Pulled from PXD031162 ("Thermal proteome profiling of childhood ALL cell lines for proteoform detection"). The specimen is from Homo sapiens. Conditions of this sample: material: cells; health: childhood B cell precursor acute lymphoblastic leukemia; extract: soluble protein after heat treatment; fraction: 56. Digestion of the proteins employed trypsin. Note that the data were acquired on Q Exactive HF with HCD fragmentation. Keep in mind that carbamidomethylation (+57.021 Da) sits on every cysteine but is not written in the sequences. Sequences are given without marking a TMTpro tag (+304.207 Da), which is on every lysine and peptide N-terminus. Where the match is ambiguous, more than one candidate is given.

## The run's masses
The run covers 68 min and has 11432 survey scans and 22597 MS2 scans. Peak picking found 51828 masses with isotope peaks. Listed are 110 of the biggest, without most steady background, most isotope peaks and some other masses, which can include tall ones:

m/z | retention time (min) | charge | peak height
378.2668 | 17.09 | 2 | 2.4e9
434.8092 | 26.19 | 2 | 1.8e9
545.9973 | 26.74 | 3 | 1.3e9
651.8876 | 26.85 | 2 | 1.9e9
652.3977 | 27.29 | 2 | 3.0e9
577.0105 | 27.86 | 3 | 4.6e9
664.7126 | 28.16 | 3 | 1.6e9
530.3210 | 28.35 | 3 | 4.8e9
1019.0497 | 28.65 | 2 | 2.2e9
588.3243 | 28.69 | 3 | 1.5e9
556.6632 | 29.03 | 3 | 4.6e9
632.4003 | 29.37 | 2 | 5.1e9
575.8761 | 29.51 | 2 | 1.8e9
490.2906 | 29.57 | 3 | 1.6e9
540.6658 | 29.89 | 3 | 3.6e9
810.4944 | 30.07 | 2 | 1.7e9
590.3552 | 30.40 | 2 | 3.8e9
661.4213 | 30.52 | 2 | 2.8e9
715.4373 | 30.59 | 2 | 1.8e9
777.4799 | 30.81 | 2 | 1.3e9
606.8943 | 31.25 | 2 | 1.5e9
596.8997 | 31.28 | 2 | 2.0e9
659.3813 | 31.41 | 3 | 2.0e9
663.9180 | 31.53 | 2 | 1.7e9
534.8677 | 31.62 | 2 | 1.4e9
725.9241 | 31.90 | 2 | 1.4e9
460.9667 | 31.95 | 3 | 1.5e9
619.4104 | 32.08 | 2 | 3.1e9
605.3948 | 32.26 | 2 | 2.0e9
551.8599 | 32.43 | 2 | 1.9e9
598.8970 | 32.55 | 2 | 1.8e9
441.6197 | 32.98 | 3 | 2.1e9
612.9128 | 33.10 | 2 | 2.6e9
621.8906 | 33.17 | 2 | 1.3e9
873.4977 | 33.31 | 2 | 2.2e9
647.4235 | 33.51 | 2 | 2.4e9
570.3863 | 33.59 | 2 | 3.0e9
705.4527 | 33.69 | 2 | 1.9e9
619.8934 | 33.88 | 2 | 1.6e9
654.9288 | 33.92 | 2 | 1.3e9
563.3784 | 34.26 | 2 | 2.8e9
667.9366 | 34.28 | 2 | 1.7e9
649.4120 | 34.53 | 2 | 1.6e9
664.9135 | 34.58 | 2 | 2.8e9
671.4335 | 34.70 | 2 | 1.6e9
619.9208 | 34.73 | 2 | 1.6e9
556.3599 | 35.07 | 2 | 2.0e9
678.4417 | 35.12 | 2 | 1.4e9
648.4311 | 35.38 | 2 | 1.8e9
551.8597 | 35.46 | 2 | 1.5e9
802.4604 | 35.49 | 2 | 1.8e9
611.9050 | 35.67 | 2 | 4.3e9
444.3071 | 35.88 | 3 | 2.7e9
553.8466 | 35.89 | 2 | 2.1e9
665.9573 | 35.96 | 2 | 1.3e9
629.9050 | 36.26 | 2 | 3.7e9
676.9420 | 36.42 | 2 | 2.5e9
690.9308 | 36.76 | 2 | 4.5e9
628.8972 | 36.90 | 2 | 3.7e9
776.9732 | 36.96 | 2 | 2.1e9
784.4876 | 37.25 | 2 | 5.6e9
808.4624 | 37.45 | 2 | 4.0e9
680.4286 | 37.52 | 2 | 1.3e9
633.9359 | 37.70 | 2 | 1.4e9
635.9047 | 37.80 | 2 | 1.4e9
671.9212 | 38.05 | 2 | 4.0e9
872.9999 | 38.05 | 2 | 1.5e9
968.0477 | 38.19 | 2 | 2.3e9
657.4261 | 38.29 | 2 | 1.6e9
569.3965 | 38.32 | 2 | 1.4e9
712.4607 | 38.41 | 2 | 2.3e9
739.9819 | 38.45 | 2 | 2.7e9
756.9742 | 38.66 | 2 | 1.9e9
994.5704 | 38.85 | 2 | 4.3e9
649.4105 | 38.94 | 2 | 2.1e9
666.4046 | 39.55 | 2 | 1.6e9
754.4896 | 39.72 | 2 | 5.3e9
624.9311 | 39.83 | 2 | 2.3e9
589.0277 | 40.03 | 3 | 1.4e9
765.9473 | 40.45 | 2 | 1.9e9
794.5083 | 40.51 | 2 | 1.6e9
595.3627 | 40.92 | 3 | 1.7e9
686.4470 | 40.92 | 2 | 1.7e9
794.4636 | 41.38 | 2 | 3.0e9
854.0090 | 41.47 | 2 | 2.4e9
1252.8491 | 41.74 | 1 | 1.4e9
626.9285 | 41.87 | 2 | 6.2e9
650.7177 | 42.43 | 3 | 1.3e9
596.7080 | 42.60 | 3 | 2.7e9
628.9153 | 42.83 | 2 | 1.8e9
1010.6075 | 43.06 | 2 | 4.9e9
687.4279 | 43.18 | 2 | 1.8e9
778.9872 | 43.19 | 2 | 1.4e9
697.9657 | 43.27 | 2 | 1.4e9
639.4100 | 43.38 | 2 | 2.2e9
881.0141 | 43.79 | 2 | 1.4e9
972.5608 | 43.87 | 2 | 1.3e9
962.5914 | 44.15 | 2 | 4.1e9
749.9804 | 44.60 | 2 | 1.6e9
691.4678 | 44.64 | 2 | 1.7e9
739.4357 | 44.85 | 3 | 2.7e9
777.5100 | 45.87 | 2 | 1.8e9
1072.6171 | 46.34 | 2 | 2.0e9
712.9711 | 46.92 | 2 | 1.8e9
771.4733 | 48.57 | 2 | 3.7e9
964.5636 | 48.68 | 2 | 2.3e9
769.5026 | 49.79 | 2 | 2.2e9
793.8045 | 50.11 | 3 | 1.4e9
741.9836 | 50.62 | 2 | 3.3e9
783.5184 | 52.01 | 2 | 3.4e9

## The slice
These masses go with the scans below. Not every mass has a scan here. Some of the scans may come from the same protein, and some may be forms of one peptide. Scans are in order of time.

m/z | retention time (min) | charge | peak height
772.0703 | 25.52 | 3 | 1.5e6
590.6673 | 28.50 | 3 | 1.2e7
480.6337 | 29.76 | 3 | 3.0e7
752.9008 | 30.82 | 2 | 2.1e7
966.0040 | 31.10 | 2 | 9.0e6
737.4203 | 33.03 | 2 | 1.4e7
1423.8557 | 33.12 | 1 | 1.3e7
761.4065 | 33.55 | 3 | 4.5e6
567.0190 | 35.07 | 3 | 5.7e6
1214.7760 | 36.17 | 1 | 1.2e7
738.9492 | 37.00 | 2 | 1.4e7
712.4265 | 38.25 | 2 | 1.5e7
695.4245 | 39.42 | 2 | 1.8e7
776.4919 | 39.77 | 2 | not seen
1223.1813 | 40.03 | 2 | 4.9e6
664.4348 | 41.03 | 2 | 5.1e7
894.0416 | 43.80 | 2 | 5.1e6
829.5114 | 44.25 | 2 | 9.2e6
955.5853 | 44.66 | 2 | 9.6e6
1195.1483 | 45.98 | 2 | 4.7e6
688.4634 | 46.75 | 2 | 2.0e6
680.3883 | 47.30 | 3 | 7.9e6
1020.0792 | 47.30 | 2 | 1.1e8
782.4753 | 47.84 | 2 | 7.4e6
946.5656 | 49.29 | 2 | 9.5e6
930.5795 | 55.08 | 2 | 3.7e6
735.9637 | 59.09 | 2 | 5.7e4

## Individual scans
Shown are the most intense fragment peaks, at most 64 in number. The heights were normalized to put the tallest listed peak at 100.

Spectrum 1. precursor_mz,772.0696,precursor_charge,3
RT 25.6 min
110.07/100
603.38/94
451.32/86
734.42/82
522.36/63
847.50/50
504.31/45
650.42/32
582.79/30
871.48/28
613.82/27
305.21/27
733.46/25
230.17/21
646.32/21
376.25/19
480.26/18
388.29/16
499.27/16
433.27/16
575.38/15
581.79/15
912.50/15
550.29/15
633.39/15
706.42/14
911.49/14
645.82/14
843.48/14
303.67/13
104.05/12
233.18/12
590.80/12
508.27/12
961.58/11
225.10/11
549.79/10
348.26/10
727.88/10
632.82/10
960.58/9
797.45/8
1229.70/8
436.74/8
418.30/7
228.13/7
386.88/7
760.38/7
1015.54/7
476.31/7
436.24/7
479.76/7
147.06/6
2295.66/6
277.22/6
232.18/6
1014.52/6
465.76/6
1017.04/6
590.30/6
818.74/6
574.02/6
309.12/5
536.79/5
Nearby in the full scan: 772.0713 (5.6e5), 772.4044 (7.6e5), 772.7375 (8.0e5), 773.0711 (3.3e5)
Peptide matches:
1. AGAVMHSGM(ox)QINM(ox)QAK - 0.99
Protein: Isoform ZAKbeta of Mitogen-activated protein kinase kinase kinase 20 (MAP3K20, Q9NYL2-2)
Peak annotations: 104.05 [immonium M]; 110.07 [immonium H]; 225.10 [int(HS)]; 228.13 [int(IN)]; 305.21 [cleaved tag]; 348.26 [a1]; 376.25 [b1]; 433.27 [b2]; 436.24 [b6++]; 451.32 [y1]; 476.31 [a3]; 479.76 [b7++]; 499.27 [b8-H2O++]; 504.31 [b3]; 508.27 [b8++]; 522.36 [y2]; 575.38 [a4]; 581.79 [b9++]; 603.38 [b4]; 633.39 [y3-NH3]; 645.82 [b10++]; 646.32 [b10++ isotope]; 650.42 [y3]; 706.42 [a5]; 733.46 [y4-CH4SO]; 734.42 [b5]; 797.45 [y4]; 843.48 [a6]; 847.50 [y5-CH4SO]; 871.48 [b6]; 911.49 [y5]; 912.50 [y5 isotope]; 960.58 [y6-CH4SO]; 1015.54 [b8]

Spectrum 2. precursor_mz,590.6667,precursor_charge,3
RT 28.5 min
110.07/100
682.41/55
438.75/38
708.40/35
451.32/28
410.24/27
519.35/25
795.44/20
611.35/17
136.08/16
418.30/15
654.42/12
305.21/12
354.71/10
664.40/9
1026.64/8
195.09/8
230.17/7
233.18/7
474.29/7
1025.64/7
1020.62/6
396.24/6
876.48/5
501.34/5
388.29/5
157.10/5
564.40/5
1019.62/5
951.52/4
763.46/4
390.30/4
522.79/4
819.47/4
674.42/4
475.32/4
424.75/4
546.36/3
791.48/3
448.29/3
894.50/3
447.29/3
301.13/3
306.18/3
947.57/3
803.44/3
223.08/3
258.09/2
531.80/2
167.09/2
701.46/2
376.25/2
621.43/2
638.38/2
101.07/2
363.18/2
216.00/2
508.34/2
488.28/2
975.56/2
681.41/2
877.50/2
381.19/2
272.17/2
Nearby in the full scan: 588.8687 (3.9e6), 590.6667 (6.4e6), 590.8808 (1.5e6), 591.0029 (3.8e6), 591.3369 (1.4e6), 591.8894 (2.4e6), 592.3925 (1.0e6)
Peptide matches:
1. LTYHGVSPCK - 0.99
Protein: E3 ubiquitin-protein ligase RNF14 (RNF14, Q9UBS8)
Peak annotations: 110.07 [immonium H]; 136.08 [immonium Y]; 157.10 [int(GV)]; 167.09 [int(HG-CO)]; 195.09 [int(HG)]; 258.09 [int(PC)]; 301.13 [int(YH)]; 305.21 [cleaved tag]; 306.18 [y2++]; 354.71 [y3++]; 381.19 [int(HGVS)]; 390.30 [a1]; 410.24 [b4++]; 418.30 [b1]; 438.75 [b5++]; 451.32 [y1]; 488.28 [b6++]; 501.34 [b2-H2O]; 519.35 [b2]; 522.79 [b7-H2O++]; 531.80 [b7++]; 611.35 [y2]; 654.42 [a3]; 664.40 [b3-H2O]; 682.41 [b3]; 708.40 [y3]; 795.44 [y4]; 819.47 [b4]; 894.50 [y5]; 947.57 [a6]; 951.52 [y6]; 975.56 [b6]

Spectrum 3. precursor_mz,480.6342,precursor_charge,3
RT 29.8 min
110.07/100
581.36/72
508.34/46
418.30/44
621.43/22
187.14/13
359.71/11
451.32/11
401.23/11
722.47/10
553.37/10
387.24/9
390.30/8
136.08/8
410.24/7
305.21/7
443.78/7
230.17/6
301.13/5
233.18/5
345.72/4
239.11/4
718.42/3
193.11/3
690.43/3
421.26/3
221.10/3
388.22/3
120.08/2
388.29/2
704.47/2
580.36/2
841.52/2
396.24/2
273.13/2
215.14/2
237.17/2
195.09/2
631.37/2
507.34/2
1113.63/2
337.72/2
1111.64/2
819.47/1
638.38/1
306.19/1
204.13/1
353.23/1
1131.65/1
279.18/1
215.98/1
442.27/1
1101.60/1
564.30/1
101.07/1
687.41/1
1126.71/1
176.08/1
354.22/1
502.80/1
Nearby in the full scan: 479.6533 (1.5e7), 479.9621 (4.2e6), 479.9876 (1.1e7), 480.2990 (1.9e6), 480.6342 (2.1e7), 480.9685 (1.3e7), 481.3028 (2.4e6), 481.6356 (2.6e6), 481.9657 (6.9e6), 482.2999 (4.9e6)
Peptide matches:
1. LYHTLGK - 0.99
Protein: Anaphase-promoting complex subunit 5 (ANAPC5, Q9UJX4)
Peak annotations: 110.07 [immonium H]; 136.08 [immonium Y]; 187.14 [int(TL-CO)]; 215.14 [int(TL)]; 221.10 [int(HT-H2O)]; 239.11 [int(HT)]; 273.13 [int(YH-CO)]; 301.13 [int(YH)]; 305.21 [cleaved tag]; 353.23 [y4-NH3++]; 359.71 [b3++]; 390.30 [a1]; 401.23 [b4-H2O++]; 410.24 [b4++]; 418.30 [b1]; 421.26 [y5-H2O++]; 451.32 [y1]; 502.80 [y6-H2O++]; 508.34 [y2]; 553.37 [a2]; 581.36 [b2]; 621.43 [y3]; 690.43 [a3]; 704.47 [y4-H2O]; 718.42 [b3]; 722.47 [y4]; 819.47 [b4]; 841.52 [y5-H2O]

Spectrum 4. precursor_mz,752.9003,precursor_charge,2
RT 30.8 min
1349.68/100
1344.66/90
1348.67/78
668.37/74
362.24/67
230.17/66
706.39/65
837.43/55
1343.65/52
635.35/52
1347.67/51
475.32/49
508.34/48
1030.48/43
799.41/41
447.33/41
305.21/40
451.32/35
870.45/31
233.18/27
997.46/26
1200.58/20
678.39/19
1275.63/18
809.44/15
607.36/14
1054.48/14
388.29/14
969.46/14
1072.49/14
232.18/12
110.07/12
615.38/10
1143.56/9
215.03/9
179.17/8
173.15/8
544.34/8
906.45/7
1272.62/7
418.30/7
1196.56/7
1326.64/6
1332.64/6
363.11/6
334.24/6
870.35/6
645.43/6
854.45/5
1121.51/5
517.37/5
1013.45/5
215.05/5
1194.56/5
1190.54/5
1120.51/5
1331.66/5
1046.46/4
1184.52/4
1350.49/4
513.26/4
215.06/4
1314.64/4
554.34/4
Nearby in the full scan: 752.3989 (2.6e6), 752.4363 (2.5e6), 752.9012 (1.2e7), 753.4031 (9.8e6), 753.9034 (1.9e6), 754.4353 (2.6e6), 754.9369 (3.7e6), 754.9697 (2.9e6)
Peptide matches:
1. GICAMCGK - 0.99
Protein: Cysteine-rich PDZ-binding protein (CRIPT, Q9P021)
Peak annotations: 305.21 [cleaved tag]; 334.24 [a1]; 362.24 [b1]; 363.11 [int(CAM)]; 447.33 [a2]; 451.32 [y1]; 475.32 [b2]; 508.34 [y2]; 607.36 [a3]; 635.35 [b3]; 668.37 [y3]; 678.39 [a4]; 706.39 [b4]; 799.41 [y4]; 809.44 [a5]; 837.43 [b5]; 870.45 [y5]; 969.46 [a6]; 997.46 [b6]; 1013.45 [y6-NH3]; 1030.48 [y6]; 1054.48 [b7]; 1143.56 [y7]

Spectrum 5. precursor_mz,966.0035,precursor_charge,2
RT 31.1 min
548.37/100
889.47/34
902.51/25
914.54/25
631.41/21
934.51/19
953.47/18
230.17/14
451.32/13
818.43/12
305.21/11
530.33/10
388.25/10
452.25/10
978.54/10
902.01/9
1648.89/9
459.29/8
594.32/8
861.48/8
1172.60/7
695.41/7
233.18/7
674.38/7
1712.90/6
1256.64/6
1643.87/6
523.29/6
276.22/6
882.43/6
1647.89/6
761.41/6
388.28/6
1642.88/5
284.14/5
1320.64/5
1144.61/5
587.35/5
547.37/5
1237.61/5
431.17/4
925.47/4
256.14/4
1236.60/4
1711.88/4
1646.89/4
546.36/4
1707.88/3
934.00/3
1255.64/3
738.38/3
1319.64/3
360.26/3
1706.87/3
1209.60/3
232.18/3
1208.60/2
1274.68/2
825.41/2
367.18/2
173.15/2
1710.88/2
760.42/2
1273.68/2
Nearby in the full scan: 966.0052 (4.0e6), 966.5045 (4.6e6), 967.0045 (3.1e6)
Peptide matches: no reliable match

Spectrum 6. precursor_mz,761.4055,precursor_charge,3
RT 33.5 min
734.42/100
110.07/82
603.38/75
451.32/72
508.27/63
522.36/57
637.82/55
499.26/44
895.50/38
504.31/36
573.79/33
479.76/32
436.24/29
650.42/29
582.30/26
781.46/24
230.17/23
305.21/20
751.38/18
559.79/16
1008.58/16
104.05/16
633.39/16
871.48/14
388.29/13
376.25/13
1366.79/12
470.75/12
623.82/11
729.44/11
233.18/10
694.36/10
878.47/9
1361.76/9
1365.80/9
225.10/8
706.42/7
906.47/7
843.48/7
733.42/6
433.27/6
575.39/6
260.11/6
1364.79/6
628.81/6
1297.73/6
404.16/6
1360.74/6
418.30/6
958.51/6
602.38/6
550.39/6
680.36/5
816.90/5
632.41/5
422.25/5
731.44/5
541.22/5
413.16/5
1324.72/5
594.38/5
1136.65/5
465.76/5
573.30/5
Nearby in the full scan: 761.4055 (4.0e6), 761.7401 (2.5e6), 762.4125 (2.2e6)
Against scan 1, the neutral mass is about 31.99 Da lighter. Recurring here: scan 1's b5, b6, b6++, b7++, b8++, y1, y2 and y3.
Peptide matches:
1. AGAVMHSGMQINMQAK - 0.99
Protein: Isoform ZAKbeta of Mitogen-activated protein kinase kinase kinase 20 (MAP3K20, Q9NYL2-2)
Peak annotations: 104.05 [immonium M]; 110.07 [immonium H]; 225.10 [int(HS)]; 260.11 [int(MQ)]; 305.21 [cleaved tag]; 376.25 [b1]; 404.16 [int(SGMQ)]; 413.16 [int(MHSG)]; 433.27 [b2]; 436.24 [b6++]; 451.32 [y1]; 470.75 [b7-H2O++]; 479.76 [b7++]; 499.26 [b8-H2O++]; 504.31 [b3]; 508.27 [b8++]; 522.36 [y2]; 573.79 [b9++]; 575.39 [a4]; 603.38 [b4]; 628.81 [b10-H2O++]; 632.41 [y3-H2O]; 633.39 [y3-NH3]; 637.82 [b10++]; 650.42 [y3]; 694.36 [b11++]; 706.42 [a5]; 734.42 [b5]; 751.38 [b12++]; 781.46 [y4]; 816.90 [b13++]; 843.48 [a6]; 871.48 [b6]; 878.47 [y5-NH3]; 895.50 [y5]; 958.51 [b7]; 1008.58 [y6]; 1136.65 [y7]

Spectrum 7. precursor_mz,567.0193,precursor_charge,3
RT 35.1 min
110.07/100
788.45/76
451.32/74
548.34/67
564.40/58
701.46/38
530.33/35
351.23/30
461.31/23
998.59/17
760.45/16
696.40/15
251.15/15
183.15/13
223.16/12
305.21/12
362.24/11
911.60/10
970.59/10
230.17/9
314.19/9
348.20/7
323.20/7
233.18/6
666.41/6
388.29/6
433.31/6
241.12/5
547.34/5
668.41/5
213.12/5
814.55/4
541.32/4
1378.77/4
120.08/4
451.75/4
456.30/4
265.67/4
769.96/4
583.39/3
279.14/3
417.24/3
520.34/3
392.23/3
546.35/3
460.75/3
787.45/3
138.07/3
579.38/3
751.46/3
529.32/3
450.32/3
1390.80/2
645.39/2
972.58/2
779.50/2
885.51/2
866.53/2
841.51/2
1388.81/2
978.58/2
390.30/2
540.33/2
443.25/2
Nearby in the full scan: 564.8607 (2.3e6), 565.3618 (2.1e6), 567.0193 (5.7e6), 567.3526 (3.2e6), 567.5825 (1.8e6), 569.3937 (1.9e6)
Peptide matches:
1. GVSPE(me)PIHLK - 0.90
Protein: Dynamin-1-like protein (DNM1L, O00429)
Peak annotations: 110.07 [immonium H]; 213.12 [int(PE(me)-CO)]; 223.16 [int(IH-CO)]; 241.12 [int(PE(me))]; 251.15 [int(IH)]; 305.21 [cleaved tag]; 348.20 [int(PIH)]; 351.23 [y3++]; 362.24 [b1]; 433.31 [a2]; 451.32 [y1]; 456.30 [y5++]; 461.31 [b2]; 520.34 [a3]; 530.33 [b3-H2O]; 548.34 [b3]; 564.40 [y2]; 645.39 [b4]; 701.46 [y3]; 760.45 [a5]; 788.45 [b5]; 814.55 [y4]; 885.51 [b6]; 911.60 [y5]; 970.59 [a7]; 998.59 [b7]

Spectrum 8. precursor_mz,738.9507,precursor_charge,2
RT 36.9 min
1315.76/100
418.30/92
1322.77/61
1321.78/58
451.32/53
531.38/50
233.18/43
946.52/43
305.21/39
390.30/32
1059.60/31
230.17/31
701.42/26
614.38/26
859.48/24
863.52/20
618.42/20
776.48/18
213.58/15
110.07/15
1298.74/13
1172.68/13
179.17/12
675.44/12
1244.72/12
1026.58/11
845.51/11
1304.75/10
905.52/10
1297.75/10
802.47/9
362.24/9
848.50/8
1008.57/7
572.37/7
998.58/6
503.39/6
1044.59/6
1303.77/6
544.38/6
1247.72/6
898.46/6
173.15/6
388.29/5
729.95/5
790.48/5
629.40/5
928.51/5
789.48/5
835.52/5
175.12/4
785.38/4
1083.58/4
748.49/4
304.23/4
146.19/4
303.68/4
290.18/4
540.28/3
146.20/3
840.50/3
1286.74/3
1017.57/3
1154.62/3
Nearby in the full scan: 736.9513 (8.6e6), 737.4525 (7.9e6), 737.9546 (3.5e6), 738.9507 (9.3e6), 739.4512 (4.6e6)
Peptide matches:
1. LLSGTSYK - 0.99
Protein: Trifunctional enzyme subunit beta, mitochondrial (HADHB, P55084)
Peak annotations: 305.21 [cleaved tag]; 390.30 [a1]; 418.30 [b1]; 451.32 [y1]; 503.39 [a2]; 531.38 [b2]; 614.38 [y2]; 618.42 [b3]; 675.44 [b4]; 701.42 [y3]; 729.95 [prec-H2O++]; 748.49 [a5]; 776.48 [b5]; 802.47 [y4]; 835.52 [a6]; 845.51 [b6-H2O]; 859.48 [y5]; 863.52 [b6]; 928.51 [y6-H2O]; 946.52 [y6]; 998.58 [a7]; 1008.57 [b7-H2O]; 1026.58 [b7]; 1059.60 [y7]

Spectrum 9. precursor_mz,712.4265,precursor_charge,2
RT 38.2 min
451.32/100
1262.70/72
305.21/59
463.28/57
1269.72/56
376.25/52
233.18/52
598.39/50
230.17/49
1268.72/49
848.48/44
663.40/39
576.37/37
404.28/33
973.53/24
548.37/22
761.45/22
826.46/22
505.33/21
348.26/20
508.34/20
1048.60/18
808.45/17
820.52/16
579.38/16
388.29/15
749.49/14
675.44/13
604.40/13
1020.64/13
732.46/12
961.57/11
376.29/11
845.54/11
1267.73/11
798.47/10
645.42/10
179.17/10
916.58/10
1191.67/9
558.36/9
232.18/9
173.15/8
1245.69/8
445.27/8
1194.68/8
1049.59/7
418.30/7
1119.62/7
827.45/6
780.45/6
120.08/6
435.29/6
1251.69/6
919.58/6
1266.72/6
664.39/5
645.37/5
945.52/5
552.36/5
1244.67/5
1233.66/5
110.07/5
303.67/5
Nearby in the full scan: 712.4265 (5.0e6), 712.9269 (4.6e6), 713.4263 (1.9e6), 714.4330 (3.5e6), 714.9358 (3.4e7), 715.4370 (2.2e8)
Peptide matches:
1. ASISYFK - 0.99
Protein: SWI/SNF-related matrix-associated actin-dependent regulator of chromatin subfamily A containing DEAD/H box 1 (SMARCAD1, Q9H4L7)
Peak annotations: 120.08 [immonium F]; 305.21 [cleaved tag]; 348.26 [a1]; 376.25 [b1]; 435.29 [a2]; 445.27 [b2-H2O]; 451.32 [y1]; 463.28 [b2]; 548.37 [a3]; 558.36 [b3-H2O]; 576.37 [b3]; 598.39 [y2]; 663.40 [b4]; 761.45 [y3]; 798.47 [a5]; 808.45 [b5-H2O]; 826.46 [b5]; 848.48 [y4]; 961.57 [y5]; 973.53 [b6]; 1048.60 [y6]
Apparently also in the isolation window: VTVAGLAGK [z=2] - 505.33 [b2]; 508.34 [y2]; 579.38 [y3]; 604.40 [b3]; 675.44 [b4]; 732.46 [b5]; 749.49 [y5]; 820.52 [y6]; 845.54 [b6]; 916.58 [b7]; 1020.64 [y8]

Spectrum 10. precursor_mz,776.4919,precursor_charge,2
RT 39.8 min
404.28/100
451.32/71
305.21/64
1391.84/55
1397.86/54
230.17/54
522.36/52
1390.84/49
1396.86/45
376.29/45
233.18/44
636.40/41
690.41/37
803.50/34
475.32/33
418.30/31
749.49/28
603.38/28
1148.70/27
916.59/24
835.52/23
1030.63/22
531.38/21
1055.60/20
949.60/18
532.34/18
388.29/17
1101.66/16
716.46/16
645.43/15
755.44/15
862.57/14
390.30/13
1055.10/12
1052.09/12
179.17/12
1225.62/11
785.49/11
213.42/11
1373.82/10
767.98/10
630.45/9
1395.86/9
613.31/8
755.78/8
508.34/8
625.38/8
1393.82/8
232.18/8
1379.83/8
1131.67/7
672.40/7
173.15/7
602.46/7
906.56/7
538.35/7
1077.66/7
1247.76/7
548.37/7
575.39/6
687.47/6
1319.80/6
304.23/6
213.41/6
Peptide matches:
1. VAQSLLNAK - 0.99
Protein: Kinetochore protein Spc24 (SPC24, Q8NBT2)
Peak annotations: 305.21 [cleaved tag]; 376.29 [a1]; 404.28 [b1]; 451.32 [y1]; 475.32 [b2]; 522.36 [y2]; 575.39 [a3]; 603.38 [b3]; 636.40 [y3]; 672.40 [b4-H2O]; 690.41 [b4]; 749.49 [y4]; 767.98 [prec-NH3++]; 785.49 [b5-H2O]; 803.50 [b5]; 862.57 [y5]; 916.59 [b6]; 949.60 [y6]; 1030.63 [b7]; 1077.66 [y7]; 1101.66 [b8]; 1131.67 [y8-NH3]; 1148.70 [y8]

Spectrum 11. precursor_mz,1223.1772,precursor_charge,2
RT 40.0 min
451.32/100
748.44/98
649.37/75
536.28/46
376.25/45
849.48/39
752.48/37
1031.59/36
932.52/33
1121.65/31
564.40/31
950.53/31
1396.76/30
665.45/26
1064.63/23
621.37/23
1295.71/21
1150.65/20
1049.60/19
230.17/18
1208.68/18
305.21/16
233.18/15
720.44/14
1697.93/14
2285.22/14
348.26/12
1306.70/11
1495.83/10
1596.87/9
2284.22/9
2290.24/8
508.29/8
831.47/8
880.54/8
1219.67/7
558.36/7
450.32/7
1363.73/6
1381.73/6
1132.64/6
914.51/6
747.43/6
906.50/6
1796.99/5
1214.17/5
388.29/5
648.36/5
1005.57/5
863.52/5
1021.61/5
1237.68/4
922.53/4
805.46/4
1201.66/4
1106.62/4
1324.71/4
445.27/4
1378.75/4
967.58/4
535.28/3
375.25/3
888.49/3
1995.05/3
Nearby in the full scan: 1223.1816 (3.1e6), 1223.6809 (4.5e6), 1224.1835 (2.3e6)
Peptide matches:
1. ACLVTTVTSSGPSQSTIK - 0.99
Protein: WD repeat-containing protein 11 (WDR11, Q9BZH6)
Peak annotations: 305.21 [cleaved tag]; 348.26 [a1]; 376.25 [b1]; 451.32 [y1]; 508.29 [a2]; 536.28 [b2]; 564.40 [y2]; 621.37 [a3]; 648.36 [y10++]; 649.37 [b3]; 665.45 [y3]; 720.44 [a4]; 748.44 [b4]; 752.48 [y4]; 831.47 [b5-H2O]; 849.48 [b5]; 863.52 [y5-NH3]; 880.54 [y5]; 922.53 [a6]; 932.52 [b6-H2O]; 950.53 [b6]; 967.58 [y6]; 1021.61 [a7]; 1031.59 [b7-H2O]; 1049.60 [b7]; 1064.63 [y7]; 1121.65 [y8]; 1132.64 [b8-H2O]; 1150.65 [b8]; 1208.68 [y9]; 1214.17 [prec-H2O++]; 1219.67 [b9-H2O]; 1237.68 [b9]; 1295.71 [y10]; 1306.70 [b10-H2O]; 1324.71 [b10]; 1363.73 [b11-H2O]; 1378.75 [y11-H2O]; 1381.73 [b11]; 1396.76 [y11]; 1495.83 [y12]; 1596.87 [y13]; 1697.93 [y14]; 1796.99 [y15]; 1995.05 [b17]

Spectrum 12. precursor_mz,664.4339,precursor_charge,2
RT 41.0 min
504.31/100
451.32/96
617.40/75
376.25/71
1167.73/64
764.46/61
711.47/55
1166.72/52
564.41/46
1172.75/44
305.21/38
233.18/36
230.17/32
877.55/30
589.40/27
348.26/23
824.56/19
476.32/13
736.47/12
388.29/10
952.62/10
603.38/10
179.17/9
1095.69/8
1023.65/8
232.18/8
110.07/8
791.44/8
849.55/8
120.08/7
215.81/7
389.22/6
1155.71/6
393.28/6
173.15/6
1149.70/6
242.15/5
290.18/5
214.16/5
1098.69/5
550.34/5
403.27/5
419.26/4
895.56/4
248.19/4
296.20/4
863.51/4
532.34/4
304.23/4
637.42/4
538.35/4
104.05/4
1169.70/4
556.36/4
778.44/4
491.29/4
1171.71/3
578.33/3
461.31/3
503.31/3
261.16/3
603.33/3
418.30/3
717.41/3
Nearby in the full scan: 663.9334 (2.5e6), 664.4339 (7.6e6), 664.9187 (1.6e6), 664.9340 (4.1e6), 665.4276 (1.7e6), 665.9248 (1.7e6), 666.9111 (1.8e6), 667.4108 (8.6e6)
Peptide matches:
1. AAAVFIK - 0.60
Protein: Vasoactive intestinal polypeptide receptor 1 (VIPR1, P32241), if the peptide is right
Peak annotations: 120.08 [immonium F]; 242.15 [int(AAV)]; 261.16 [int(FI)]; 305.21 [cleaved tag]; 348.26 [a1]; 376.25 [b1]; 389.22 [int(AAVF)]; 451.32 [y1]; 564.41 [y2]; 589.40 [a4]; 617.40 [b4]; 711.47 [y3]; 736.47 [a5]; 764.46 [b5]; 849.55 [a6]; 877.55 [b6]; 952.62 [y6]

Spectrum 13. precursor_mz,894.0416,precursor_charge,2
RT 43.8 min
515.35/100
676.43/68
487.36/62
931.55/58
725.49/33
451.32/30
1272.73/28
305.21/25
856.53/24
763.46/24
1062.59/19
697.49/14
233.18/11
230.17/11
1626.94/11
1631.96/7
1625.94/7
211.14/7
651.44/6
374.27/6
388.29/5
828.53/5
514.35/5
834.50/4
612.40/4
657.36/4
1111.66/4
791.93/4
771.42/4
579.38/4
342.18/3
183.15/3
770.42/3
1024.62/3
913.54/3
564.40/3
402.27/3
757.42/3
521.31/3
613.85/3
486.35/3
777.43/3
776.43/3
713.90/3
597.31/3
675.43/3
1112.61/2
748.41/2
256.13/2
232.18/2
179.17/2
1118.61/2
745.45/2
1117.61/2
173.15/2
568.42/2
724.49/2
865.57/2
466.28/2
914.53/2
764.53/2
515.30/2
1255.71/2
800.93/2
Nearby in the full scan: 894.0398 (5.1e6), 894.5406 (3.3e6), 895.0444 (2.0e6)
Peptide matches:
1. PIPIMPASPQK - 0.99
Protein: Dynamin-1-like protein (DNM1L, O00429)
Peak annotations: 183.15 [int(IP-CO)]; 211.14 [int(IP)]; 256.13 [int(PAS)]; 305.21 [cleaved tag]; 342.18 [int(PIM)]; 374.27 [a1]; 402.27 [b1]; 451.32 [y1]; 466.28 [y6++]; 487.36 [a2]; 515.35 [b2]; 579.38 [y2]; 597.31 [int(PIMPAS)]; 612.40 [b3]; 676.43 [y3]; 697.49 [a4]; 725.49 [b4]; 745.45 [y4-H2O]; 763.46 [y4]; 828.53 [a5]; 834.50 [y5]; 856.53 [b5]; 913.54 [y6-H2O]; 914.53 [y6-NH3]; 931.55 [y6]; 1024.62 [b7]; 1062.59 [y7]; 1111.66 [b8]; 1255.71 [y9-NH3]; 1272.73 [y9]

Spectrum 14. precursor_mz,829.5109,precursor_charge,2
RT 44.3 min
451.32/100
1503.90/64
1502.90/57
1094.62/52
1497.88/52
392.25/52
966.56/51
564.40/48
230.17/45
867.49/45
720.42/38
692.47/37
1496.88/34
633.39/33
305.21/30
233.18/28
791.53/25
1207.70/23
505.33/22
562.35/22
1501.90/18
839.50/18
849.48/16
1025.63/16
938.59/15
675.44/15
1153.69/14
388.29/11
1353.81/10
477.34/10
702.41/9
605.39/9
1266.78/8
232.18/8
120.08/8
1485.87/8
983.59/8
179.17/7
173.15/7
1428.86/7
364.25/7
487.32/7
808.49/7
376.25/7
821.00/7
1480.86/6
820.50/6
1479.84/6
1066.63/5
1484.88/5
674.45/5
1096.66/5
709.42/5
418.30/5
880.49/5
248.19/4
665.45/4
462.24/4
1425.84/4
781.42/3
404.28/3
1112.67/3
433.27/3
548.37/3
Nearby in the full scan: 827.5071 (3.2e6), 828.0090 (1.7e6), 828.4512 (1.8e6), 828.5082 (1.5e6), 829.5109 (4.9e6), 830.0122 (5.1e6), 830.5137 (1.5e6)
Peptide matches:
1. SLGASFVQIK - 0.99
Protein: Isoform ZAKbeta of Mitogen-activated protein kinase kinase kinase 20 (MAP3K20, Q9NYL2-2) (or a close relative)
Peak annotations: 120.08 [immonium F]; 305.21 [cleaved tag]; 364.25 [a1]; 392.25 [b1]; 451.32 [y1]; 462.24 [int(SFVQ)]; 477.34 [a2]; 487.32 [b2-H2O]; 505.33 [b2]; 562.35 [b3]; 564.40 [y2]; 605.39 [a4]; 633.39 [b4]; 674.45 [y3-H2O]; 675.44 [y3-NH3]; 692.47 [y3]; 702.41 [b5-H2O]; 720.42 [b5]; 791.53 [y4]; 820.50 [prec-H2O++]; 821.00 [prec-NH3++]; 839.50 [a6]; 849.48 [b6-H2O]; 867.49 [b6]; 938.59 [y5]; 966.56 [b7]; 1025.63 [y6]; 1066.63 [a8]; 1094.62 [b8]; 1096.66 [y7]; 1153.69 [y8]; 1207.70 [b9]; 1266.78 [y9]

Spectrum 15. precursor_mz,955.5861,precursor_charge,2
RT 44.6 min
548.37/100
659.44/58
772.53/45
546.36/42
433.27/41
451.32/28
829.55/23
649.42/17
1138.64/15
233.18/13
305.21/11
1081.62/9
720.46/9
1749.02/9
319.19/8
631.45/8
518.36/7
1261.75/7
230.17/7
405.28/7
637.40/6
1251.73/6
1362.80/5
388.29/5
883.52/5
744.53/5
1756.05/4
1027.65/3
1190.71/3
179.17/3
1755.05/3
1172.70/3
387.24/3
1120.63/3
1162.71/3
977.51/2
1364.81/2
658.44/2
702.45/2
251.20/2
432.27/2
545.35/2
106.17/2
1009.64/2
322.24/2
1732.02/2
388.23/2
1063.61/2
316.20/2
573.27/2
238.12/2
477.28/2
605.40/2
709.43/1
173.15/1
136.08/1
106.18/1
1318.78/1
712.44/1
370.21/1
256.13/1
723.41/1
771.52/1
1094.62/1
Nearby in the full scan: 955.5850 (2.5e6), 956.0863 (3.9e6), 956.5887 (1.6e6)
Peptide matches:
1. QLLLGPTYATPK - 0.99
Protein: Trifunctional enzyme subunit beta, mitochondrial (HADHB, P55084)
Peak annotations: 136.08 [immonium Y]; 238.12 [int(GPT-H2O)]; 256.13 [int(GPT)]; 305.21 [cleaved tag]; 405.28 [a1]; 433.27 [b1]; 451.32 [y1]; 518.36 [a2]; 546.36 [b2]; 548.37 [y2]; 631.45 [a3]; 649.42 [y3]; 659.44 [b3]; 702.45 [y4-H2O]; 720.46 [y4]; 744.53 [a4]; 772.53 [b4]; 829.55 [b5]; 883.52 [y5]; 1009.64 [b7-H2O]; 1027.65 [b7]; 1063.61 [y7-H2O]; 1081.62 [y7]; 1120.63 [y8-H2O]; 1138.64 [y8]; 1162.71 [a8]; 1172.70 [b8-H2O]; 1190.71 [b8]; 1251.73 [y9]; 1261.75 [b9]; 1362.80 [b10]; 1364.81 [y10]

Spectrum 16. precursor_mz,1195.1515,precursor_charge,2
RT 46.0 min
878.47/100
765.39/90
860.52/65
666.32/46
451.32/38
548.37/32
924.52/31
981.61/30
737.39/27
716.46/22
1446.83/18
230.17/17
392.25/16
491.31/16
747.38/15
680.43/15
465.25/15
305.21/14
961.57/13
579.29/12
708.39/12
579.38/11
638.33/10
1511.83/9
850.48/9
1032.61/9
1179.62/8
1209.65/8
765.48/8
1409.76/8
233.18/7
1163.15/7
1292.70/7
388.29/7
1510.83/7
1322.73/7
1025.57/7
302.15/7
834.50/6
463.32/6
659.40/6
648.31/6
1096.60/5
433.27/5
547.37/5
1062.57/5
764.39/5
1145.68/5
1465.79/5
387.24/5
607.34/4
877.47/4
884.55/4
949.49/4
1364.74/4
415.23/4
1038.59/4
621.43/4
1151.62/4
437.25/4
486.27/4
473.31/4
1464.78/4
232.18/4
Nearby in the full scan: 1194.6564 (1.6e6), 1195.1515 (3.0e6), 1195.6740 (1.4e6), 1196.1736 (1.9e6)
Peptide matches:
1. CNSVLPGFIATPM(ox)TQK isolated at M+1 - 0.99
Protein: (3R)-3-hydroxyacyl-CoA dehydrogenase (HSD17B8, Q92506)
Peak annotations: 302.15 [int(PGF)]; 305.21 [cleaved tag]; 415.23 [int(LPGF)]; 437.25 [a1]; 451.32 [y1]; 465.25 [b1]; 486.27 [int(PGFIA)]; 579.29 [b2]; 579.38 [y2]; 638.33 [a3]; 648.31 [b3-H2O]; 666.32 [b3]; 680.43 [y3]; 737.39 [a4]; 747.38 [b4-H2O]; 765.39 [b4]; 850.48 [a5]; 860.52 [y5-CH4SO]; 878.47 [b5]; 924.52 [y5]; 961.57 [y6-CH4SO]; 1025.57 [y6]; 1096.60 [y7]; 1145.68 [y8-CH4SO]; 1151.62 [a8]; 1179.62 [b8]; 1292.70 [b9]; 1446.83 [y11-CH4SO]; 1464.78 [b11]; 1465.79 [b11 isotope]; 1510.83 [y11]; 1511.83 [y11 isotope]

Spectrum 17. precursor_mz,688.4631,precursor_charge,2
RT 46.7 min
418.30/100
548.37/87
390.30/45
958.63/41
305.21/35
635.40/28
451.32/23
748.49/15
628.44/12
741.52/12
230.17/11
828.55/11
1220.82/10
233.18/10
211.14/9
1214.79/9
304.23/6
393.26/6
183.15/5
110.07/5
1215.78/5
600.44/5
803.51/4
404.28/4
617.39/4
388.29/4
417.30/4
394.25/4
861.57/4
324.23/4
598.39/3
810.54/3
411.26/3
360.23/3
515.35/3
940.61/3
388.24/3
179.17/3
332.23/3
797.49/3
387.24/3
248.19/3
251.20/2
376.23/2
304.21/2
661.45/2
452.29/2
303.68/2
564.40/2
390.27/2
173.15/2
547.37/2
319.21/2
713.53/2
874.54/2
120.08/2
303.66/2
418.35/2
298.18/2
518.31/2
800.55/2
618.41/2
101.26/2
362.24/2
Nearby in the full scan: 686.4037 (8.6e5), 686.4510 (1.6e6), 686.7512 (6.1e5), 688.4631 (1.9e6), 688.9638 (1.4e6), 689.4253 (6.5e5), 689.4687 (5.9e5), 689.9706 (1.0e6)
Peptide matches:
1. LPLLSPK - 0.90
Protein: Kelch-like protein 20 (KLHL20, Q9Y2M5)
Peak annotations: 183.15 [int(PL-CO)]; 211.14 [int(PL)]; 298.18 [int(LSP)]; 305.21 [cleaved tag]; 324.23 [int(PLL)]; 390.30 [a1]; 411.26 [int(PLLS)]; 418.30 [b1]; 451.32 [y1]; 515.35 [b2]; 548.37 [y2]; 600.44 [a3]; 617.39 [y3-H2O]; 628.44 [b3]; 635.40 [y3]; 713.53 [a4]; 741.52 [b4]; 748.49 [y4]; 800.55 [a5]; 810.54 [b5-H2O]; 828.55 [b5]; 861.57 [y5]; 940.61 [y6-H2O]; 958.63 [y6]

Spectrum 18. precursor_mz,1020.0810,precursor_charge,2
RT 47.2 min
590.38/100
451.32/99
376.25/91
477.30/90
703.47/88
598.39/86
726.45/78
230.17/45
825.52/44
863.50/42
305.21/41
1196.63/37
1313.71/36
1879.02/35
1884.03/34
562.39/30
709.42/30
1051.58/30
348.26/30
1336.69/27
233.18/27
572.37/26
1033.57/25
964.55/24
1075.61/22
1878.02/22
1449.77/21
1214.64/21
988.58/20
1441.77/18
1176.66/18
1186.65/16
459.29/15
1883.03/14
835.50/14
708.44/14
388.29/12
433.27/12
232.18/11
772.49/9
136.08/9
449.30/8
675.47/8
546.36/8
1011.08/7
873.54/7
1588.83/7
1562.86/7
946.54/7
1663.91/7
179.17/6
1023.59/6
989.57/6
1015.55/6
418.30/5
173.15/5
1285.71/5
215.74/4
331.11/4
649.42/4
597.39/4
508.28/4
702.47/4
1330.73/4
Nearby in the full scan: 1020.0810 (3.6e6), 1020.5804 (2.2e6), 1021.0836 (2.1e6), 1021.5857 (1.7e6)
Peptide matches:
1. ATILCTSYVQFK - 0.99
Protein: Replication protein A 14 kDa subunit (RPA3, P35244)
Peak annotations: 136.08 [immonium Y]; 305.21 [cleaved tag]; 348.26 [a1]; 376.25 [b1]; 449.30 [a2]; 451.32 [y1]; 459.29 [b2-H2O]; 477.30 [b2]; 562.39 [a3]; 572.37 [b3-H2O]; 590.38 [b3]; 598.39 [y2]; 675.47 [a4]; 703.47 [b4]; 708.44 [y3-H2O]; 709.42 [y3-NH3]; 726.45 [y3]; 825.52 [y4]; 835.50 [a5]; 863.50 [b5]; 946.54 [b6-H2O]; 964.55 [b6]; 988.58 [y5]; 1011.08 [prec-H2O++]; 1023.59 [a7]; 1033.57 [b7-H2O]; 1051.58 [b7]; 1075.61 [y6]; 1176.66 [y7]; 1186.65 [a8]; 1196.63 [b8-H2O]; 1214.64 [b8]; 1285.71 [a9]; 1313.71 [b9]; 1336.69 [y8]; 1441.77 [b10]; 1449.77 [y9]; 1562.86 [y10]; 1588.83 [b11]; 1663.91 [y11]

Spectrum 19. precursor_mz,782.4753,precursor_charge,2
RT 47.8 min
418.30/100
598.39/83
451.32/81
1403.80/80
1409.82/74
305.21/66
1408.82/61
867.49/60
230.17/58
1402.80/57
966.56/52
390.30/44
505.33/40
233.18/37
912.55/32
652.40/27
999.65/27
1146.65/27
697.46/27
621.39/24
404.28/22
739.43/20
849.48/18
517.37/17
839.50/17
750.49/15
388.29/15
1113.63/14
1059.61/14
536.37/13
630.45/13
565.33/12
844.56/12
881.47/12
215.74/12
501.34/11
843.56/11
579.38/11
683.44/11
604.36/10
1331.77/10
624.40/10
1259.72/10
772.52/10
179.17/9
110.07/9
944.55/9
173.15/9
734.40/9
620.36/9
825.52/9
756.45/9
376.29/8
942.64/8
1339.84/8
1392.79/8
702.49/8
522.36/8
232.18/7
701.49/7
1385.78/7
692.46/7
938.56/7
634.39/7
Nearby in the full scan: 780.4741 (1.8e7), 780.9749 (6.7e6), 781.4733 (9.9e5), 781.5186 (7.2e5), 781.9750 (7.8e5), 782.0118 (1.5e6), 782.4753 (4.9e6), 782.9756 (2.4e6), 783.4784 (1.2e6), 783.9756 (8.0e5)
Peptide matches:
1. LSFSQVFK - 0.99
Protein: Anaphase-promoting complex subunit 5 (ANAPC5, Q9UJX4)
Peak annotations: 305.21 [cleaved tag]; 390.30 [a1]; 418.30 [b1]; 451.32 [y1]; 505.33 [b2]; 598.39 [y2]; 624.40 [a3]; 634.39 [b3-H2O]; 652.40 [b3]; 697.46 [y3]; 739.43 [b4]; 825.52 [y4]; 839.50 [a5]; 849.48 [b5-H2O]; 867.49 [b5]; 912.55 [y5]; 938.56 [a6]; 966.56 [b6]; 1059.61 [y6]; 1113.63 [b7]; 1146.65 [y7]

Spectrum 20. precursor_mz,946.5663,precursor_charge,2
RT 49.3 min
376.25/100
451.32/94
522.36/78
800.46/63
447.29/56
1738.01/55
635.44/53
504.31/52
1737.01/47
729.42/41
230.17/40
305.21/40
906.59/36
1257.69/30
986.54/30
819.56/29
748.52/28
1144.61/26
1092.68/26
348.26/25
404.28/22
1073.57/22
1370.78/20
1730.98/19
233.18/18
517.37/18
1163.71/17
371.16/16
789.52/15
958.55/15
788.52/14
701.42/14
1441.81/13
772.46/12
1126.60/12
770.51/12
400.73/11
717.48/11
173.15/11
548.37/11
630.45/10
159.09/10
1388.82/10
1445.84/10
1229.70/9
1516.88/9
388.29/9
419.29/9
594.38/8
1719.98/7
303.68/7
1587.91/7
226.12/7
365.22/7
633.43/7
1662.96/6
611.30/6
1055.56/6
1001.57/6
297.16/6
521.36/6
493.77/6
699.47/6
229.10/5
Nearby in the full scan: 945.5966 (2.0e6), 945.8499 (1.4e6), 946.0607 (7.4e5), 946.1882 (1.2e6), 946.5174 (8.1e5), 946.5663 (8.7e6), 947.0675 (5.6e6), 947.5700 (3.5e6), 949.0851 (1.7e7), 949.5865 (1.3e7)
Peptide matches:
1. AAGPQAWSALLAK - 0.99
Protein: Isoform 2 of Diacylglycerol kinase zeta (DGKZ, Q13574-1)
Peak annotations: 159.09 [immonium W]; 226.12 [int(PQ)]; 297.16 [int(PQA)]; 305.21 [cleaved tag]; 348.26 [a1]; 376.25 [b1]; 419.29 [a2]; 447.29 [b2]; 451.32 [y1]; 504.31 [b3]; 522.36 [y2]; 635.44 [y3]; 701.42 [a5]; 729.42 [b5]; 748.52 [y4]; 772.46 [a6]; 800.46 [b6]; 819.56 [y5]; 906.59 [y6]; 958.55 [a7]; 986.54 [b7]; 1055.56 [b8-H2O]; 1073.57 [b8]; 1092.68 [y7]; 1126.60 [b9-H2O]; 1144.61 [b9]; 1163.71 [y8]; 1229.70 [a10]; 1257.69 [b10]; 1370.78 [b11]; 1388.82 [y10]; 1441.81 [b12]; 1445.84 [y11]; 1516.88 [y12]

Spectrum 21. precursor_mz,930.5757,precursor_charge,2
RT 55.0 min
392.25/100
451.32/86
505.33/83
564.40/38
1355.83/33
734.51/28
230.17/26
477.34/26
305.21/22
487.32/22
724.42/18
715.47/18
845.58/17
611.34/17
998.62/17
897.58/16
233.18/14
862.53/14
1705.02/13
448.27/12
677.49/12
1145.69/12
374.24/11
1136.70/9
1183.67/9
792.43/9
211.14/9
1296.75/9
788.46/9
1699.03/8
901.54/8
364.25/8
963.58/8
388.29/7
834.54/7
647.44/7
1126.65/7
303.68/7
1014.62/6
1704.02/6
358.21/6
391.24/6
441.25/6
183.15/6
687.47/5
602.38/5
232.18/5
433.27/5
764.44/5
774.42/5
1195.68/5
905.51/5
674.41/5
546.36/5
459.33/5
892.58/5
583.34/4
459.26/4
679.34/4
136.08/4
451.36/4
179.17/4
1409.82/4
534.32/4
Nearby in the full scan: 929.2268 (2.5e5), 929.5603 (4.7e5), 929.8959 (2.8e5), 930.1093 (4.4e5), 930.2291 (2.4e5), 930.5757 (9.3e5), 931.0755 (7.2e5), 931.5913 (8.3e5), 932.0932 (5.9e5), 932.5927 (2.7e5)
Peptide matches:
1. SIPLFTYGLIK - 0.99
Protein: Cytosolic arginine sensor for mTORC1 subunit 2 (CASTOR2, A6NHX0)
Peak annotations: 136.08 [immonium Y]; 183.15 [int(IP-CO)]; 211.14 [int(IP)]; 305.21 [cleaved tag]; 358.21 [int(PLF)]; 364.25 [a1]; 392.25 [b1]; 451.32 [y1]; 459.26 [int(PLFT)]; 477.34 [a2]; 487.32 [b2-H2O]; 505.33 [b2]; 564.40 [y2]; 602.38 [b3]; 677.49 [y3]; 679.34 [int(PLFTYG)]; 687.47 [a4]; 715.47 [b4]; 734.51 [y4]; 834.54 [a5]; 862.53 [b5]; 897.58 [y5]; 963.58 [b6]; 998.62 [y6]; 1126.65 [b7]; 1145.69 [y7]; 1183.67 [b8]; 1296.75 [b9]; 1355.83 [y9]; 1409.82 [b10]

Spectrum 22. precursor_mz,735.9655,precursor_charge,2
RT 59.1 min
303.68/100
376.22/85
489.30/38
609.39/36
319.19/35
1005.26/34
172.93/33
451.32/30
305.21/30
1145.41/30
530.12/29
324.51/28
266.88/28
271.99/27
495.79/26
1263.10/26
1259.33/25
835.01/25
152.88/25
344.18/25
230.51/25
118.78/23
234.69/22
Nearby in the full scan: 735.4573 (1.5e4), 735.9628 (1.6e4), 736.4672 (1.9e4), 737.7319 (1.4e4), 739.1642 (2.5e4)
Peptide matches: no confident match

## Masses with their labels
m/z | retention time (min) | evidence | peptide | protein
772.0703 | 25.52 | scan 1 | AGAVMHSGM(ox)QINM(ox)QAK | MAP3K20
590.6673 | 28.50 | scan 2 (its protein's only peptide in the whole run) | LTYHGVSPCK | RNF14 (rests on one peptide)
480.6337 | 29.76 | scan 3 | LYHTLGK | ANAPC5
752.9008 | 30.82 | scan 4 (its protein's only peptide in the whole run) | GICAMCGK | CRIPT (rests on one peptide)
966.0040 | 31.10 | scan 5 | no label | -
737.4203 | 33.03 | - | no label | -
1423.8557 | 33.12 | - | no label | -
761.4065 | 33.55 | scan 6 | AGAVMHSGMQINMQAK | MAP3K20
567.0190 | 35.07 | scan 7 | GVSPE(me)PIHLK | DNM1L
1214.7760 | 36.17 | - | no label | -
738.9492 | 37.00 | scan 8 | LLSGTSYK | HADHB
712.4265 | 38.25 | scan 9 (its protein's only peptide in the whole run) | ASISYFK | SMARCAD1 (rests on one peptide)
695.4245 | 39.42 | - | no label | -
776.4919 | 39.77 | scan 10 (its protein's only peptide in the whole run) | VAQSLLNAK | SPC24 (rests on one peptide)
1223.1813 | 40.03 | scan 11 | ACLVTTVTSSGPSQSTIK | WDR11
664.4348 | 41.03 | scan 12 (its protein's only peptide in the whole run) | AAAVFIK (uncertain) | VIPR1, if the peptide is right (rests on one peptide)
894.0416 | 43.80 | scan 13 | PIPIMPASPQK | DNM1L
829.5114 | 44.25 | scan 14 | SLGASFVQIK | MAP3K20 (or a close relative)
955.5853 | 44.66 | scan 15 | QLLLGPTYATPK | HADHB
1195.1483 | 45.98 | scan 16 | CNSVLPGFIATPM(ox)TQK isolated at M+1 | HSD17B8
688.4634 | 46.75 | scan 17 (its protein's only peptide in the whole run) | LPLLSPK | KLHL20 (rests on one peptide)
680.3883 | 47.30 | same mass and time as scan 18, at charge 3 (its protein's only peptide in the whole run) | ATILCTSYVQFK | RPA3 (rests on one peptide)
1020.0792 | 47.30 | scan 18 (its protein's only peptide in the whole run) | ATILCTSYVQFK | RPA3 (rests on one peptide)
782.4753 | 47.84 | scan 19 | LSFSQVFK | ANAPC5
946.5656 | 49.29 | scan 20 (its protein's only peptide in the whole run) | AAGPQAWSALLAK | DGKZ (rests on one peptide)
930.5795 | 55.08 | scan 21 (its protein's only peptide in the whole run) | SIPLFTYGLIK | CASTOR2 (rests on one peptide)
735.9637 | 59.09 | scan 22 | no label | -

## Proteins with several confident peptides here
- Scans 1, 6 and 14: 2 peptides of Isoform ZAKbeta of Mitogen-activated protein kinase kinase kinase 20 (MAP3K20, Q9NYL2-2). These scans cover residues 3-12 and 392-407 of its 455 residues. 1 of the peptides could also come from a close relative.
- Scans 3 and 19: 2 peptides of Anaphase-promoting complex subunit 5 (ANAPC5, Q9UJX4). These scans cover residues 146-153 and 720-726 of its 755 residues.
- Scans 7 and 13: 2 peptides of Dynamin-1-like protein (DNM1L, O00429). These scans cover residues 124-133 and 609-619 of its 736 residues.
- Scans 8 and 15: 2 peptides of Trifunctional enzyme subunit beta, mitochondrial (HADHB, P55084). These scans cover residues 65-72 and 350-361 of its 474 residues.